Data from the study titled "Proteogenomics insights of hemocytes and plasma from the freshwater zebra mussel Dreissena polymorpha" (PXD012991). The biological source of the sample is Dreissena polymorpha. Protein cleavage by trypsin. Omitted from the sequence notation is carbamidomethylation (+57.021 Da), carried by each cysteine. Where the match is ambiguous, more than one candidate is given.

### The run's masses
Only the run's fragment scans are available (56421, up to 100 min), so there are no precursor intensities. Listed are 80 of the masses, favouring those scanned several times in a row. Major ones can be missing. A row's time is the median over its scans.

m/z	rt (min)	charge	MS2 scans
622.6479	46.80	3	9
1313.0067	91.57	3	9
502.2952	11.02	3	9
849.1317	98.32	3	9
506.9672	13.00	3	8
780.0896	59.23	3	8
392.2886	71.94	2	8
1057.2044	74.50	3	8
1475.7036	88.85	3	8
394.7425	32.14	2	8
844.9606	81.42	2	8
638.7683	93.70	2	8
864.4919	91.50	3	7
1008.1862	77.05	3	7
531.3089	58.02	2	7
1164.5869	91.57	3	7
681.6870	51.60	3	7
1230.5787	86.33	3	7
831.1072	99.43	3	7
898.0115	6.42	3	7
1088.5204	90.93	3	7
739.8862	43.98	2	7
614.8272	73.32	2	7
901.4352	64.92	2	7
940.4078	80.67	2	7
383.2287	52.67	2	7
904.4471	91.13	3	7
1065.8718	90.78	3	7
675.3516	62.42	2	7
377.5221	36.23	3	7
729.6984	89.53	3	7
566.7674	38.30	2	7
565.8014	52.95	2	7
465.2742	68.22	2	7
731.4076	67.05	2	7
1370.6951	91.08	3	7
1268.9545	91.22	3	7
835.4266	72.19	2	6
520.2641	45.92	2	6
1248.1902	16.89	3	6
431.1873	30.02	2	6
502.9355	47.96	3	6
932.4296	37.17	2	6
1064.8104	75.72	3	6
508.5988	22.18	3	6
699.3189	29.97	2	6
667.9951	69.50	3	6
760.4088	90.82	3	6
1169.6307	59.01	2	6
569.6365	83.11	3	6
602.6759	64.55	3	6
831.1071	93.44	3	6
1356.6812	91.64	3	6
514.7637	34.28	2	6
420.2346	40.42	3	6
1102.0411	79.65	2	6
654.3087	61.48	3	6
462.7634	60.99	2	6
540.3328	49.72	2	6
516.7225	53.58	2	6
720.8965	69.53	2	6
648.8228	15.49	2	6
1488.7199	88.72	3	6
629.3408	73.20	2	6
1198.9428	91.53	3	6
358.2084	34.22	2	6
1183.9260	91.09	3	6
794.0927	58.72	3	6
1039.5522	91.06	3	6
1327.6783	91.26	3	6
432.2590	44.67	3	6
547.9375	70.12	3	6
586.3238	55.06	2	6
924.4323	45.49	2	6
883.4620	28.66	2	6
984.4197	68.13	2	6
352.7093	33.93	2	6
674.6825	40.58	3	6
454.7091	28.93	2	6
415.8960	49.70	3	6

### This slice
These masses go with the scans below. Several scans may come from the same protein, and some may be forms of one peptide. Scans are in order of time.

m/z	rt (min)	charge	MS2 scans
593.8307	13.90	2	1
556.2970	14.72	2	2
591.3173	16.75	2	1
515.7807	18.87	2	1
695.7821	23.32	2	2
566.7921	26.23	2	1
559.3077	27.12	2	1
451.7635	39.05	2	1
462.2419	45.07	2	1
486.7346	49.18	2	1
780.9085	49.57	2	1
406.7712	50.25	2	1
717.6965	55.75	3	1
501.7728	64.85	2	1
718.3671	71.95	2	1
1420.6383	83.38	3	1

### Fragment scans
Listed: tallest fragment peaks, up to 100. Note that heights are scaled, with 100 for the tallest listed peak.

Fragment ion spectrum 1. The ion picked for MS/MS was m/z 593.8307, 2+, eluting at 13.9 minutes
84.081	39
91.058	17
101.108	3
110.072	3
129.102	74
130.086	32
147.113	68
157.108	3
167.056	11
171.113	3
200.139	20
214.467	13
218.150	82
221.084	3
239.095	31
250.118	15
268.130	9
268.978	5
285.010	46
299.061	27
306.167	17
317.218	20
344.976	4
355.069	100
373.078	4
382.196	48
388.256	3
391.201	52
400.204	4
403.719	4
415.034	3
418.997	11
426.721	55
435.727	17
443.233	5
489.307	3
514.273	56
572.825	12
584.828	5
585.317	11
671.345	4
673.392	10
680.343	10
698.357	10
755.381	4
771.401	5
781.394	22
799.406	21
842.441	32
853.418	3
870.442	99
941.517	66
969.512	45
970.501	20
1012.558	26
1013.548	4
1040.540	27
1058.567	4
Suggested sequence: RSGAAAPSTAVAK
Confidence in the match: 99%
Other candidates: none close
Source protein: Ribosomal protein L37 (DPMN_084408, A0A9D3YDS1)
Assigned peaks:
- 84.081: immonium K-NH3
- 101.108: immonium K
- 129.102: y1-H2O
- 130.086: y1-NH3
- 147.113: y1
- 171.113: AV internal
- 200.139: y2-H2O
- 218.150: y2
- 306.167: b7^2+
- 317.218: y3
- 388.256: y4
- 391.201: b9-H2O^2+
- 400.204: b9^2+
- 426.721: b10-H2O^2+
- 435.727: b10^2+
- 443.233: b5
- 489.307: y5
- 514.273: b6
- 584.828: precursor-H2O^2+
- 585.317: precursor-NH3^2+
- 673.392: y7
- 680.343: b8-H2O
- 698.357: b8
- 781.394: b9-H2O
- 799.406: b9
- 853.418: b10-NH3
- 870.442: b10
- 941.517: a11
- 969.512: b11
- 1012.558: a12
- 1040.540: b12

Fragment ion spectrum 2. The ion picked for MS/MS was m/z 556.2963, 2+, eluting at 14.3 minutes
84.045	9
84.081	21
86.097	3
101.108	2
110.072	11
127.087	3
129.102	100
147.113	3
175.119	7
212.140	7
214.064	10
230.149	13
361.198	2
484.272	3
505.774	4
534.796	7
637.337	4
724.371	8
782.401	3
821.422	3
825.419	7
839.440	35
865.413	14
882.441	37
Suggested sequence: TKGTSSFGK(+43.01)R
Confidence in the match: 85%
Other candidates: none close
Source protein: Ribosomal protein L37 (DPMN_084408, A0A9D3YDS1)
Assigned peaks:
- 84.081: immonium K-NH3
- 101.108: immonium K
- 175.119: y1
- 212.140: b2-H2O
- 230.149: b2
- 505.774: y9^2+
- 637.337: y5
- 724.371: y6
- 825.419: y7
- 865.413: y8-NH3
- 882.441: y8

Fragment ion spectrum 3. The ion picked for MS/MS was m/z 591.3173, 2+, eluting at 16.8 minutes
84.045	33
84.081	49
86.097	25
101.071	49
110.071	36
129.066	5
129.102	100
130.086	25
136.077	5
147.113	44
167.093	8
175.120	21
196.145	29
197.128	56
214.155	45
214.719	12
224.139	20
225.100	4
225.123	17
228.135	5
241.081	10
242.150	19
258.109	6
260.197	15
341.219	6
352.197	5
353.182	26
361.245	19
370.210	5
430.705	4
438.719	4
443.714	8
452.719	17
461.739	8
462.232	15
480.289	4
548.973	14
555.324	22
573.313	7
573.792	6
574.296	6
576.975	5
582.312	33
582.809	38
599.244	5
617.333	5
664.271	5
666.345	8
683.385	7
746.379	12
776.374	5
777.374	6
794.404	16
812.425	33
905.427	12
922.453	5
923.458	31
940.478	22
Suggested sequence: QLQEQGHTLK
Confidence in the match: 99%
Other candidates: none close
Source protein: Glucosidase 2 subunit beta (DPMN_056755, A0A9D4CV50)
Assigned peaks:
- 84.045: immonium E-H2O
- 84.081: immonium K-NH3
- 86.097: immonium L/I
- 101.071: a1
- 110.071: immonium H
- 129.102: y1-H2O
- 130.086: y1-NH3
- 147.113: y1
- 214.155: a2
- 224.139: b2-H2O
- 225.123: b2-NH3
- 242.150: b2
- 258.109: QE internal
- 260.197: y2
- 352.197: b3-H2O
- 353.182: b3-NH3
- 361.245: y3
- 370.210: b3
- 452.719: b8-H2O^2+
- 461.739: y8-H2O^2+
- 462.232: y8-NH3^2+
- 480.289: y4-H2O
- 555.324: y5
- 582.312: precursor-H2O^2+
- 582.809: precursor-NH3^2+
- 683.385: y6
- 812.425: y7
- 923.458: y8-NH3
- 940.478: y8

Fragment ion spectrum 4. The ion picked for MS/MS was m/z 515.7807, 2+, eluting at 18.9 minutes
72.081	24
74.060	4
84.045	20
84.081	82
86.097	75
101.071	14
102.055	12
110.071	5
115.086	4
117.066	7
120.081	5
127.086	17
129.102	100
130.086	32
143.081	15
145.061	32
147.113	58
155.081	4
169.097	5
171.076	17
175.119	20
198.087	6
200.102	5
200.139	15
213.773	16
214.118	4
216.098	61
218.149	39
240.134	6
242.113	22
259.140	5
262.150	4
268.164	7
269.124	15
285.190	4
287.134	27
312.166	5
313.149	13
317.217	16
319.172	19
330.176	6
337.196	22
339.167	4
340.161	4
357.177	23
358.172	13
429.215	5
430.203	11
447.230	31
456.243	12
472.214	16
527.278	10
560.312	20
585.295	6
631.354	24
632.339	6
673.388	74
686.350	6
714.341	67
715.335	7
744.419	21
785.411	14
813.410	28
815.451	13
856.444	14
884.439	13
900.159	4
Relative to scan 1, this peptide measures about 156.10 Da lighter. The peaks in common include that scan's y1, y2, y3 and y7. Shifted by that mass: that scan's b5 to 287.134 (b4 here), b6 to 358.172 (b5 here), b10 to 714.341 (b9 here), b11 to 813.410 (b10 here), b12 to 884.439 (b11 here).
Suggested sequence: SGAAAPSTAVAK
Confidence in the match: 99%
Other candidates: none close
Source protein: Ribosomal protein L37 (DPMN_084408, A0A9D3YDS1)
Assigned peaks:
- 72.081: immonium V
- 74.060: immonium T
- 84.081: immonium K-NH3
- 115.086: AA-CO internal
- 117.066: a2
- 129.102: y1-H2O
- 130.086: y1-NH3
- 143.081: AA internal
- 145.061: b2
- 147.113: y1
- 169.097: AP internal
- 198.087: b3-H2O
- 200.102: GAA internal
- 200.139: y2-H2O
- 214.118: AAA internal
- 216.098: b3
- 218.149: y2
- 240.134: AAP internal
- 259.140: a4
- 269.124: b4-H2O
- 287.134: b4
- 317.217: y3
- 330.176: a5
- 337.196: y7^2+
- 340.161: b5-H2O
- 357.177: APST internal
- 358.172: b5
- 456.243: PSTAV internal
- 527.278: PSTAVA internal
- 673.388: y7
- 686.350: a9
- 714.341: b9
- 744.419: y8
- 785.411: a10
- 813.410: b10
- 884.439: b11

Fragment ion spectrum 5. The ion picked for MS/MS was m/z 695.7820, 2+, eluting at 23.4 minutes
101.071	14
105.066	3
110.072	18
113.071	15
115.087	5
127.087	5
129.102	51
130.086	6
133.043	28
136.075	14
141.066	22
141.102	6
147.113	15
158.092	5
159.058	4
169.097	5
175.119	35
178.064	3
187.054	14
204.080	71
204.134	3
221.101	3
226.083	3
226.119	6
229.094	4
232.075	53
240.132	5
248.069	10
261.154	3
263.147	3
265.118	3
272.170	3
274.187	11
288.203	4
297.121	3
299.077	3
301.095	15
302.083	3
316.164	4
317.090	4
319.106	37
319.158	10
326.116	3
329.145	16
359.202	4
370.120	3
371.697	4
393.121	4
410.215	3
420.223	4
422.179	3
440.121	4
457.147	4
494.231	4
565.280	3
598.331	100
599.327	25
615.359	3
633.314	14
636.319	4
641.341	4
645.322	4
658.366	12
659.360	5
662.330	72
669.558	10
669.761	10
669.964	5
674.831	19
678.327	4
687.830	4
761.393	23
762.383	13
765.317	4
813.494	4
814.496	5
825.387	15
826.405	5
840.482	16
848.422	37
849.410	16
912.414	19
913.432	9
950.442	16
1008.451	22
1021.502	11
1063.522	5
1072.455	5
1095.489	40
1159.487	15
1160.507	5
Suggested sequence: CASCSYPAATM(+15.99)R
Confidence in the match: 99%
Other candidates: none close
Source protein: Ribosomal protein L37 (DPMN_084408, A0A9D3YDS1)
Assigned peaks:
- 133.043: a1
- 136.075: immonium Y
- 158.092: y1-NH3
- 175.119: y1
- 204.080: a2
- 232.075: b2
- 240.132: PAA internal
- 301.095: b3-H2O
- 319.106: b3
- 359.202: y3-CH4SO
- 494.231: y4
- 565.280: y5
- 598.331: y6-CH4SO
- 662.330: y6
- 761.393: y7-CH4SO
- 825.387: y7
- 848.422: y8-CH4SO
- 912.414: y8
- 1008.451: y9-CH4SO
- 1072.455: y9
- 1095.489: y10-CH4SO
- 1159.487: y10

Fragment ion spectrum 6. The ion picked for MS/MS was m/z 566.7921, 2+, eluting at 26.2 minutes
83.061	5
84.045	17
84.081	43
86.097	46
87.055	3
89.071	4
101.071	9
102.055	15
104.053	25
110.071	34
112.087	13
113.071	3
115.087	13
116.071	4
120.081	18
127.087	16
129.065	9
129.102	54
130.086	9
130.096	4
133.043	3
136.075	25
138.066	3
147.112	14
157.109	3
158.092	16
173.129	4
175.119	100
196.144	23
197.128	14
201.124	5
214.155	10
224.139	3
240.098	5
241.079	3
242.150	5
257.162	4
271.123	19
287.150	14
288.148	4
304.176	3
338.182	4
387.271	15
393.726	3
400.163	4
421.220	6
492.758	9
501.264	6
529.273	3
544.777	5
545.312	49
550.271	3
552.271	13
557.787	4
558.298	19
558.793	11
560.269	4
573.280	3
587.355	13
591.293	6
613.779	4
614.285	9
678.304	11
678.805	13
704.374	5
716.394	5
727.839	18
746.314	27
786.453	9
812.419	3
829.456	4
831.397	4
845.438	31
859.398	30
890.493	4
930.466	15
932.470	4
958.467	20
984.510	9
Suggested sequence: MREEAELVR
Confidence in the match: 99%
Other candidates: none close
Source protein: Glucosidase 2 subunit beta (DPMN_056755, A0A9D4CV50)
Assigned peaks:
- 84.045: immonium E-H2O
- 86.097: immonium L/I
- 102.055: immonium E
- 104.053: immonium M
- 112.087: immonium R-NH3
- 157.109: y1-H2O
- 158.092: y1-NH3
- 175.119: y1
- 257.162: y2-NH3
- 271.123: b2-NH3
- 288.148: b2
- 387.271: y3
- 400.163: b3-NH3
- 492.758: y8-NH3^2+
- 557.787: precursor-H2O^2+
- 587.355: y5
- 716.394: y6
- 746.314: b6
- 845.438: y7
- 859.398: b7
- 930.466: a8
- 958.467: b8
- 984.510: y8-NH3

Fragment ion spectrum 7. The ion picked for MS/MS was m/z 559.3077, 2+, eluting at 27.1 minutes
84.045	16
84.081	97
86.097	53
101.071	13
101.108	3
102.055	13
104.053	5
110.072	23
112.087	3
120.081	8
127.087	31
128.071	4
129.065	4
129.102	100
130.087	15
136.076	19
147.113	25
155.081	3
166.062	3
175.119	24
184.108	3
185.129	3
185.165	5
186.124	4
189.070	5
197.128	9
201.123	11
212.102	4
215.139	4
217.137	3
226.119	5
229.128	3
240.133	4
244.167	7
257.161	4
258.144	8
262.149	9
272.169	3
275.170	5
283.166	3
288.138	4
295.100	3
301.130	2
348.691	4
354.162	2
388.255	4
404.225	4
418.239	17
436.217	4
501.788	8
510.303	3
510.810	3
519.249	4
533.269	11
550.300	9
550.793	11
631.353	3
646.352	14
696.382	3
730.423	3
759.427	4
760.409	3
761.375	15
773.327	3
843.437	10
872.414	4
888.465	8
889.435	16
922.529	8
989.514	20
Suggested sequence: KTELEELQK
Confidence in the match: 99%
Other candidates: none close
Source protein: Glucosidase 2 subunit beta (DPMN_056755, A0A9D4CV50)
Assigned peaks:
- 84.045: immonium E-H2O
- 84.081: immonium K-NH3
- 86.097: immonium L/I
- 101.071: immonium Q
- 101.108: a1
- 102.055: immonium E
- 129.102: y1-H2O
- 130.087: y1-NH3
- 147.113: y1
- 257.161: y2-H2O
- 258.144: y2-NH3
- 275.170: y2
- 388.255: y3
- 436.217: y7-NH3^2+
- 550.300: precursor-H2O^2+
- 550.793: precursor-NH3^2+
- 759.427: y6
- 843.437: b7
- 888.465: y7
- 989.514: y8

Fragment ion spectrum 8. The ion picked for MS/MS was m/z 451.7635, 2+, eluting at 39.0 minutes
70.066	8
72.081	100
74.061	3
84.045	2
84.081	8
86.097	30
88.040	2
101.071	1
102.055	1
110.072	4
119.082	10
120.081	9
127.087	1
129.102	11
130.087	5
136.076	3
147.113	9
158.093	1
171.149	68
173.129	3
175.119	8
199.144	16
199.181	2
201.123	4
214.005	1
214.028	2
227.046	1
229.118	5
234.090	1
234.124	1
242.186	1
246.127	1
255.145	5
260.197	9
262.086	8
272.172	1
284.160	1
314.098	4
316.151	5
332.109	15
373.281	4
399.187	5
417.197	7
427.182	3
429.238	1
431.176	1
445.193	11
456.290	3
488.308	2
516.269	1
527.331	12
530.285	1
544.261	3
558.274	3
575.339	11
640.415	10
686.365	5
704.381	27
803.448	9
Suggested sequence: VVESDLIK
Confidence in the match: 99%
Other candidates: none close
Source protein: Alpha-macroglobulin receptor-binding domain-containing protein (DPMN_187016, A0A9D4DN83)
Assigned peaks:
- 72.081: immonium V
- 84.045: immonium E-H2O
- 84.081: immonium K-NH3
- 86.097: immonium L/I
- 88.040: immonium D
- 102.055: immonium E
- 129.102: y1-H2O
- 130.087: y1-NH3
- 147.113: y1
- 171.149: a2
- 199.144: b2
- 201.123: VE-CO internal
- 229.118: VE internal
- 242.186: y2-H2O
- 260.197: y2
- 314.098: ESD-H2O internal
- 316.151: VES internal
- 332.109: ESD internal
- 373.281: y3
- 431.176: VESD internal
- 445.193: ESDL internal
- 488.308: y4
- 575.339: y5
- 686.365: y6-H2O
- 704.381: y6
- 803.448: y7

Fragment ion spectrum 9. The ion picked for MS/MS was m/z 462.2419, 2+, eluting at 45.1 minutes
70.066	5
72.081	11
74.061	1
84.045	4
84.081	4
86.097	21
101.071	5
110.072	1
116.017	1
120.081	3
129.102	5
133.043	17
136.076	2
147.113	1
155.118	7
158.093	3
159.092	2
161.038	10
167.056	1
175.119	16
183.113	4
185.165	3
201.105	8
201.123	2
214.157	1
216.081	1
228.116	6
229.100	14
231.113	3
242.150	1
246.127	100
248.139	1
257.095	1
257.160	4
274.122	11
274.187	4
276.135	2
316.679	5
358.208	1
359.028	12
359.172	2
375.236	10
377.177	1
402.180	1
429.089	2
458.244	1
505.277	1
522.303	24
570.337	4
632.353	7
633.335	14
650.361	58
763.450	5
Suggested sequence: CIQFTVR
Confidence in the match: 99%
Other candidates: none close
Source protein: Alpha-macroglobulin receptor-binding domain-containing protein (DPMN_187016, A0A9D4DN83)
Assigned peaks:
- 72.081: immonium V
- 74.061: immonium T
- 84.045: immonium Q-NH3
- 86.097: immonium L/I
- 101.071: immonium Q
- 120.081: immonium F
- 133.043: a1
- 158.093: y1-NH3
- 175.119: y1
- 183.113: TV-H2O internal
- 201.123: TV internal
- 214.157: IQ-CO internal
- 242.150: IQ internal
- 246.127: a2
- 248.139: QF-CO internal
- 257.160: y2-NH3
- 274.122: b2
- 274.187: y2
- 276.135: QF internal
- 316.679: y5-H2O^2+
- 358.208: y3-NH3
- 375.236: y3
- 402.180: b3
- 505.277: y4-NH3
- 522.303: y4
- 632.353: y5-H2O
- 633.335: y5-NH3
- 650.361: y5
- 763.450: y6

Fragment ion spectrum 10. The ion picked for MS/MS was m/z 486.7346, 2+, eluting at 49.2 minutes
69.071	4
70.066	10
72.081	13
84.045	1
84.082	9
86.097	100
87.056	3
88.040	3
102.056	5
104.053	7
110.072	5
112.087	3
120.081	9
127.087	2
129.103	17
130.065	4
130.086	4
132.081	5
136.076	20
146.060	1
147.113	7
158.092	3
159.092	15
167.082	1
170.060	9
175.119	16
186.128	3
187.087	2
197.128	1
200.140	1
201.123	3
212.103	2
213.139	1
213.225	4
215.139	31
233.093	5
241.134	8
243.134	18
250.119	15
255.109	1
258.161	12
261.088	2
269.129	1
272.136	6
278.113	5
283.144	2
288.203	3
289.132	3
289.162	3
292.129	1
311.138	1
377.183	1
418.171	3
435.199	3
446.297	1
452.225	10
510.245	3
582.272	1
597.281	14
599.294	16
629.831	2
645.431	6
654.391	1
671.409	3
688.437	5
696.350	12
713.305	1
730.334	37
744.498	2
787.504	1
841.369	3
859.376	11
Suggested sequence: IEMFYNR
Confidence in the match: 99%
Other candidates: none close
Source protein: Alpha-macroglobulin receptor-binding domain-containing protein (DPMN_187016, A0A9D4DN83)
Assigned peaks:
- 84.045: immonium E-H2O
- 86.097: immonium L/I
- 87.056: immonium N
- 102.056: immonium E
- 104.053: immonium M
- 112.087: immonium R-NH3
- 120.081: immonium F
- 136.076: immonium Y
- 158.092: y1-NH3
- 175.119: y1
- 215.139: a2
- 233.093: EM-CO internal
- 243.134: b2
- 250.119: YN-CO internal
- 261.088: EM internal
- 272.136: y2-NH3
- 278.113: YN internal
- 283.144: FY-CO internal
- 289.162: y2
- 311.138: FY internal
- 435.199: y3-NH3
- 452.225: y3
- 582.272: y4-NH3
- 599.294: y4
- 713.305: y5-NH3
- 730.334: y5
- 841.369: y6-H2O
- 859.376: y6

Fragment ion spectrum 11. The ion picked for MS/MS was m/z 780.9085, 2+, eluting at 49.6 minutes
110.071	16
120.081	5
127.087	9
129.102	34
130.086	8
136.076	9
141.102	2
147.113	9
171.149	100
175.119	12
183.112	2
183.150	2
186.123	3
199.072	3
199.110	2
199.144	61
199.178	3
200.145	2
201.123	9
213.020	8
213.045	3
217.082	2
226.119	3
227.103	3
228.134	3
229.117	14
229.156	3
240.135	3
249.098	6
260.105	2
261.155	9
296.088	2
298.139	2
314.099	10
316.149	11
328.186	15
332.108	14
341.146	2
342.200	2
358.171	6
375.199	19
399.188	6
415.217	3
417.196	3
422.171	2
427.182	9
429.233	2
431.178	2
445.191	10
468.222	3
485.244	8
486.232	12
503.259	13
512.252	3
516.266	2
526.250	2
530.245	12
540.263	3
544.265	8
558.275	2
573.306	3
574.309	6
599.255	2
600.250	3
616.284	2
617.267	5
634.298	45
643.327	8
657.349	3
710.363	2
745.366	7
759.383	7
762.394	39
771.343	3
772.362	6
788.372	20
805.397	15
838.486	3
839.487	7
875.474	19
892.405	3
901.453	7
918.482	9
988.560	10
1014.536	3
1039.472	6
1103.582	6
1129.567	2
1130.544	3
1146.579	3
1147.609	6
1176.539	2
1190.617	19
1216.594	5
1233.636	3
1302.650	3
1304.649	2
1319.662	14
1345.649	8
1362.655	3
Relative to scan 8, the neutral mass is about 658.29 Da heavier. Recurring here: scan 8's b2 and y1. Moved by the same mass: scan 8's y2 to 918.482 (y7 here), y6 to 1362.655 (y11 here).
Suggested sequence: VVESDLIK(+43.01)MQNNK
Confidence in the match: 90%
Other candidates: none close
Source protein: a variant or close relative of Alpha-macroglobulin receptor-binding domain-containing protein (DPMN_187016, A0A9D4DN83)
Assigned peaks:
- 129.102: y1-H2O
- 130.086: y1-NH3
- 147.113: y1
- 171.149: a2
- 199.072: ES-H2O internal
- 199.144: b2
- 200.145: b2 isotope
- 201.123: VE-CO internal
- 217.082: ES internal
- 229.117: VE internal
- 260.105: MQ internal
- 261.155: y2
- 298.139: VES-H2O internal
- 314.099: ESD-H2O internal
- 316.149: VES internal
- 328.186: b3
- 332.108: ESD internal
- 342.200: DLI internal
- 358.171: y3-NH3
- 375.199: y3
- 415.217: b4
- 429.233: SDLI internal
- 431.178: VESD internal
- 445.191: ESDL internal
- 485.244: y4-H2O
- 486.232: y4-NH3
- 503.259: y4
- 530.245: b5
- 617.267: y5-NH3
- 634.298: y5
- 643.327: b6
- 788.372: y6-NH3
- 805.397: y6
- 901.453: y7-NH3
- 918.482: y7
- 1014.536: y8-NH3
- 1129.567: y9-NH3
- 1216.594: y10-NH3
- 1345.649: y11-NH3
- 1362.655: y11

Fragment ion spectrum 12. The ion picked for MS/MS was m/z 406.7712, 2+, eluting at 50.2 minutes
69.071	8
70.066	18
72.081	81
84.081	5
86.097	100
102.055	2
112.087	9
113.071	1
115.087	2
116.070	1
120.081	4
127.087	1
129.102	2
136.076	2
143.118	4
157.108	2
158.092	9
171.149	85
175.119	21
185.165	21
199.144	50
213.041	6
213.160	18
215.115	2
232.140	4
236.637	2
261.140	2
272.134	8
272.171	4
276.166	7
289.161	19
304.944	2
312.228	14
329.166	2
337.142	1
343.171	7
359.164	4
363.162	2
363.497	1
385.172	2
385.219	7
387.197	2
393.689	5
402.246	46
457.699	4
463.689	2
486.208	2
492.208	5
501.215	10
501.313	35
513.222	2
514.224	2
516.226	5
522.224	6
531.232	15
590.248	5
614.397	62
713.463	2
Suggested sequence: VVLVLGGR
Confidence in the match: 99%
Other candidates: none close
Source protein: 60S ribosomal protein L27 (DPMN_064641, A0A9D4CDY1)
Assigned peaks:
- 72.081: immonium V
- 86.097: immonium L/I
- 112.087: immonium R-NH3
- 157.108: y1-H2O
- 158.092: y1-NH3
- 171.149: a2
- 175.119: y1
- 185.165: VL-CO internal
- 199.144: b2
- 213.160: VL internal
- 215.115: y2-NH3
- 232.140: y2
- 272.134: y3-NH3
- 289.161: y3
- 312.228: b3
- 385.219: y4-NH3
- 402.246: y4
- 501.313: y5
- 614.397: y6
- 713.463: y7

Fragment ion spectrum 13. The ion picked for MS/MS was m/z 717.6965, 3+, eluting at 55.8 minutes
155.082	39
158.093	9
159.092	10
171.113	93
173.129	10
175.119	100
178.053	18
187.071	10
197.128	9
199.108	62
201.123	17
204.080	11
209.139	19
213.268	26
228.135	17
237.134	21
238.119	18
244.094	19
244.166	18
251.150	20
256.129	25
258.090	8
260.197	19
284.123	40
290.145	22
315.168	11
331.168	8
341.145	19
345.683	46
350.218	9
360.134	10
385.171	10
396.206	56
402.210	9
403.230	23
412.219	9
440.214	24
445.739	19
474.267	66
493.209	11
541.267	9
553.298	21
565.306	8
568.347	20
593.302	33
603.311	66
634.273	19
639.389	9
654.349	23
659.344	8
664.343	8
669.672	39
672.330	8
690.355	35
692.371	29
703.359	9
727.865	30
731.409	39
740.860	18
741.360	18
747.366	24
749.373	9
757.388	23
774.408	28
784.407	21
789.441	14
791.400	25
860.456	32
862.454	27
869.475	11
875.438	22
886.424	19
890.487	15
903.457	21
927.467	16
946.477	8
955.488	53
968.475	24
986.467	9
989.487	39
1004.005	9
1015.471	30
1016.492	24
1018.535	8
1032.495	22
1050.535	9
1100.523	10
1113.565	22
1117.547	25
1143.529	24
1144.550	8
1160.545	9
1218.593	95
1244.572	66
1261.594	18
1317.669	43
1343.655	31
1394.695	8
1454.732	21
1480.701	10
Suggested sequence: TPGEGVIHVTQEEK(+43.01)EAIDR
Confidence in the match: 85%
Other candidates: none close
Source protein: UV excision repair protein RAD23 (DPMN_084729, A0A9D4BJI7)
Assigned peaks:
- 155.082: PG internal
- 158.093: y1-NH3
- 171.113: a2
- 173.129: VT-CO internal
- 175.119: y1
- 187.071: GE internal
- 199.108: b2
- 201.123: VT internal
- 209.139: HV-CO internal
- 228.135: a3
- 237.134: HV internal
- 238.119: b3-H2O
- 244.094: GEG internal
- 251.150: IH internal
- 256.129: b3
- 284.123: PGE internal
- 290.145: y2
- 341.145: PGEG internal
- 350.218: VIH internal
- 385.171: b4
- 396.206: b8^2+
- 403.230: y3
- 440.214: PGEGV internal
- 445.739: b9^2+
- 474.267: y4
- 541.267: b6
- 553.298: PGEGVI internal
- 603.311: y5
- 654.349: b7
- 672.330: y11-NH3^2+
- 740.860: y12-NH3^2+
- 741.360: y12-NH3^2+ isotope
- 749.373: y12^2+
- 757.388: y6-NH3
- 774.408: y6
- 791.400: b8
- 875.438: y15-NH3^2+
- 886.424: y7-NH3
- 903.457: y7
- 968.475: y17-NH3^2+
- 1015.471: y8-NH3
- 1032.495: y8
- 1143.529: y9-NH3
- 1160.545: y9
- 1244.572: y10-NH3
- 1261.594: y10
- 1343.655: y11-NH3
- 1480.701: y12-NH3

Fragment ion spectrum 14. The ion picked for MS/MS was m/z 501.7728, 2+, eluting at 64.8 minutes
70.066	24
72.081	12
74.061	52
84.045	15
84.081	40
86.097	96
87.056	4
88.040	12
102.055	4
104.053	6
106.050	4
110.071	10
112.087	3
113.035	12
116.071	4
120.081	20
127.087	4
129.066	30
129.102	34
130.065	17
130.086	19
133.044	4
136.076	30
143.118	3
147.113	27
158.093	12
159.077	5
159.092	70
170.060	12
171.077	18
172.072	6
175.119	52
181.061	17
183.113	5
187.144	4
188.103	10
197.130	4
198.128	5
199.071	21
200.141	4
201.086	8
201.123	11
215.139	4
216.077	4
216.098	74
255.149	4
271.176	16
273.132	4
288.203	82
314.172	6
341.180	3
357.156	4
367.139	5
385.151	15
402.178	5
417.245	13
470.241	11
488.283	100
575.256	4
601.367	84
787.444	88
Suggested sequence: TNWLAEIR
Confidence in the match: 99%
Other candidates: none close
Source protein: Uncharacterized protein (DPMN_090662, A0A9D4KY49)
Assigned peaks:
- 74.061: a1
- 84.045: immonium E-H2O
- 86.097: immonium L/I
- 87.056: immonium N
- 102.055: immonium E
- 112.087: immonium R-NH3
- 158.093: y1-NH3
- 159.092: immonium W
- 175.119: y1
- 188.103: a2
- 199.071: b2-NH3
- 201.086: AE internal
- 216.098: b2
- 271.176: y2-NH3
- 288.203: y2
- 314.172: LAE internal
- 385.151: b3-NH3
- 402.178: b3
- 417.245: y3
- 488.283: y4
- 601.367: y5
- 787.444: y6

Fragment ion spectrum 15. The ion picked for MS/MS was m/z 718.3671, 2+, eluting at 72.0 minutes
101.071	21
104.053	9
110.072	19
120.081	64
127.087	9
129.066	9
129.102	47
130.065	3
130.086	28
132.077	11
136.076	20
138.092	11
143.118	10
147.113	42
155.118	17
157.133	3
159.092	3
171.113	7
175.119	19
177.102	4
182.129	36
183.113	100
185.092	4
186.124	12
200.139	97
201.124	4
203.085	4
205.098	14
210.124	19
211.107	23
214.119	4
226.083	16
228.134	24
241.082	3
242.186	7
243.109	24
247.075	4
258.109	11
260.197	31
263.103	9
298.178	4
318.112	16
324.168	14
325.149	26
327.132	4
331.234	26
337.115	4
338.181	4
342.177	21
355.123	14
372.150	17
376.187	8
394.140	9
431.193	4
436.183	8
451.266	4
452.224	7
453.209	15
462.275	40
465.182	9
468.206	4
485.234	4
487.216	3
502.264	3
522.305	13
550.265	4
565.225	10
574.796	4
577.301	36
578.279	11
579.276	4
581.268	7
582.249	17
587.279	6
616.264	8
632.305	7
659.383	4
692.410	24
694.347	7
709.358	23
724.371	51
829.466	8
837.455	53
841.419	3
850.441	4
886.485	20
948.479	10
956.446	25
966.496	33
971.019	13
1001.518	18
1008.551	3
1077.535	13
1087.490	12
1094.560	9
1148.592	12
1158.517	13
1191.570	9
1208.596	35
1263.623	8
Suggested sequence: QVNQELFDMALK
Confidence in the match: 99%
Other candidates: none close
Source protein: Alpha-macroglobulin receptor-binding domain-containing protein (DPMN_187016, A0A9D4DN83)
Assigned peaks:
- 101.071: a1
- 104.053: immonium M
- 120.081: immonium F
- 129.102: y1-H2O
- 130.086: y1-NH3
- 147.113: y1
- 186.124: VN-CO internal
- 200.139: a2
- 203.085: MA internal
- 210.124: b2-H2O
- 211.107: b2-NH3
- 214.119: VN internal
- 228.134: b2
- 242.186: y2-H2O
- 243.109: NQ internal
- 247.075: DM internal
- 258.109: QE internal
- 260.197: y2
- 263.103: FD internal
- 318.112: DMA internal
- 324.168: b3-H2O
- 325.149: b3-NH3
- 331.234: y3
- 342.177: b3
- 372.150: NQE internal
- 376.187: LFD internal
- 394.140: FDM internal
- 431.193: DMAL internal
- 452.224: b4-H2O
- 453.209: b4-NH3
- 462.275: y4
- 465.182: FDMA internal
- 485.234: NQEL internal
- 577.301: y5
- 581.268: b5-H2O
- 582.249: b5-NH3
- 694.347: b6-H2O
- 709.358: precursor-H2O^2+
- 724.371: y6
- 837.455: y7
- 841.419: b7-H2O
- 948.479: y8-H2O
- 956.446: b8-H2O
- 966.496: y8
- 1077.535: y9-NH3
- 1087.490: b9-H2O
- 1094.560: y9
- 1158.517: b10-H2O
- 1191.570: y10-NH3
- 1208.596: y10

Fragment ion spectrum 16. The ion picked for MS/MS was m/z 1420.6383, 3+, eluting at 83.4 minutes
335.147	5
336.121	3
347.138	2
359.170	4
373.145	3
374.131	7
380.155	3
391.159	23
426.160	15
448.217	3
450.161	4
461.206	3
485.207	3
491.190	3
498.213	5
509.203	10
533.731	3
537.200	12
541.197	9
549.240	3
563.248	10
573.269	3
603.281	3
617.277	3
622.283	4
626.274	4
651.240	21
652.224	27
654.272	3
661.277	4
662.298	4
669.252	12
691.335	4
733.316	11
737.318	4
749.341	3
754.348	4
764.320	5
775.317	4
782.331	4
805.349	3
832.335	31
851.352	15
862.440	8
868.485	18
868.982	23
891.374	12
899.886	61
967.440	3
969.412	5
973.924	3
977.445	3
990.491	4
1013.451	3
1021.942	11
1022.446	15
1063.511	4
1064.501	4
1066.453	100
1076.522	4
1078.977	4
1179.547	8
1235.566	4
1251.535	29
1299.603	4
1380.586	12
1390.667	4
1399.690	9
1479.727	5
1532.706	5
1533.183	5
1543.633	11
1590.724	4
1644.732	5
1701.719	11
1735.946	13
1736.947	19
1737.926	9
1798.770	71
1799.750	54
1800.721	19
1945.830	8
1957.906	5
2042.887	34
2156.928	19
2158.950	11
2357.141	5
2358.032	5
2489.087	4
Suggested sequence: unassigned

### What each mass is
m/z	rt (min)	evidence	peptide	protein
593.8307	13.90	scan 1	RSGAAAPSTAVAK	Ribosomal protein L37 (A0A9D3YDS1)
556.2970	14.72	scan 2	TKGTSSFGK(+43.01)R	Ribosomal protein L37 (A0A9D3YDS1)
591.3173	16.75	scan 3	QLQEQGHTLK	Glucosidase 2 subunit beta (A0A9D4CV50)
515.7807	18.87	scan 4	SGAAAPSTAVAK	Ribosomal protein L37 (A0A9D3YDS1)
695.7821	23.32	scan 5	CASCSYPAATM(+15.99)R	Ribosomal protein L37 (A0A9D3YDS1)
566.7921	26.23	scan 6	MREEAELVR	Glucosidase 2 subunit beta (A0A9D4CV50)
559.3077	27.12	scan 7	KTELEELQK	Glucosidase 2 subunit beta (A0A9D4CV50)
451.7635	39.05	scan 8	VVESDLIK	Alpha-macroglobulin receptor-binding domain-containing protein (A0A9D4DN83)
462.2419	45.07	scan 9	CIQFTVR	Alpha-macroglobulin receptor-binding domain-containing protein (A0A9D4DN83)
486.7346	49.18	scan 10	IEMFYNR	Alpha-macroglobulin receptor-binding domain-containing protein (A0A9D4DN83)
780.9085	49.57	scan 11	VVESDLIK(+43.01)MQNNK	a variant or close relative of Alpha-macroglobulin receptor-binding domain-containing protein (A0A9D4DN83)
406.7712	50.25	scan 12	VVLVLGGR	60S ribosomal protein L27 (A0A9D4CDY1)
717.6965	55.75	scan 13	TPGEGVIHVTQEEK(+43.01)EAIDR	UV excision repair protein RAD23 (A0A9D4BJI7)
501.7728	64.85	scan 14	TNWLAEIR	Uncharacterized protein (A0A9D4KY49)
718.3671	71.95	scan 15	QVNQELFDMALK	Alpha-macroglobulin receptor-binding domain-containing protein (A0A9D4DN83)
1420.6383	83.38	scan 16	no label	-

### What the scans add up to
- Scans 1, 2, 4 and 5: 4 peptides of Ribosomal protein L37 (DPMN_084408, A0A9D3YDS1). These scans cover residues 2-11, 34-45 and 88-100 of its 100 residues.
- Scans 3, 6 and 7: 3 peptides of Glucosidase 2 subunit beta (DPMN_056755, A0A9D4CV50). These scans cover residues 96-114 and 129-137 of its 491 residues.
- Scans 8, 9, 10, 11 and 15: 5 peptides of Alpha-macroglobulin receptor-binding domain-containing protein (DPMN_187016, A0A9D4DN83) or of its close relatives.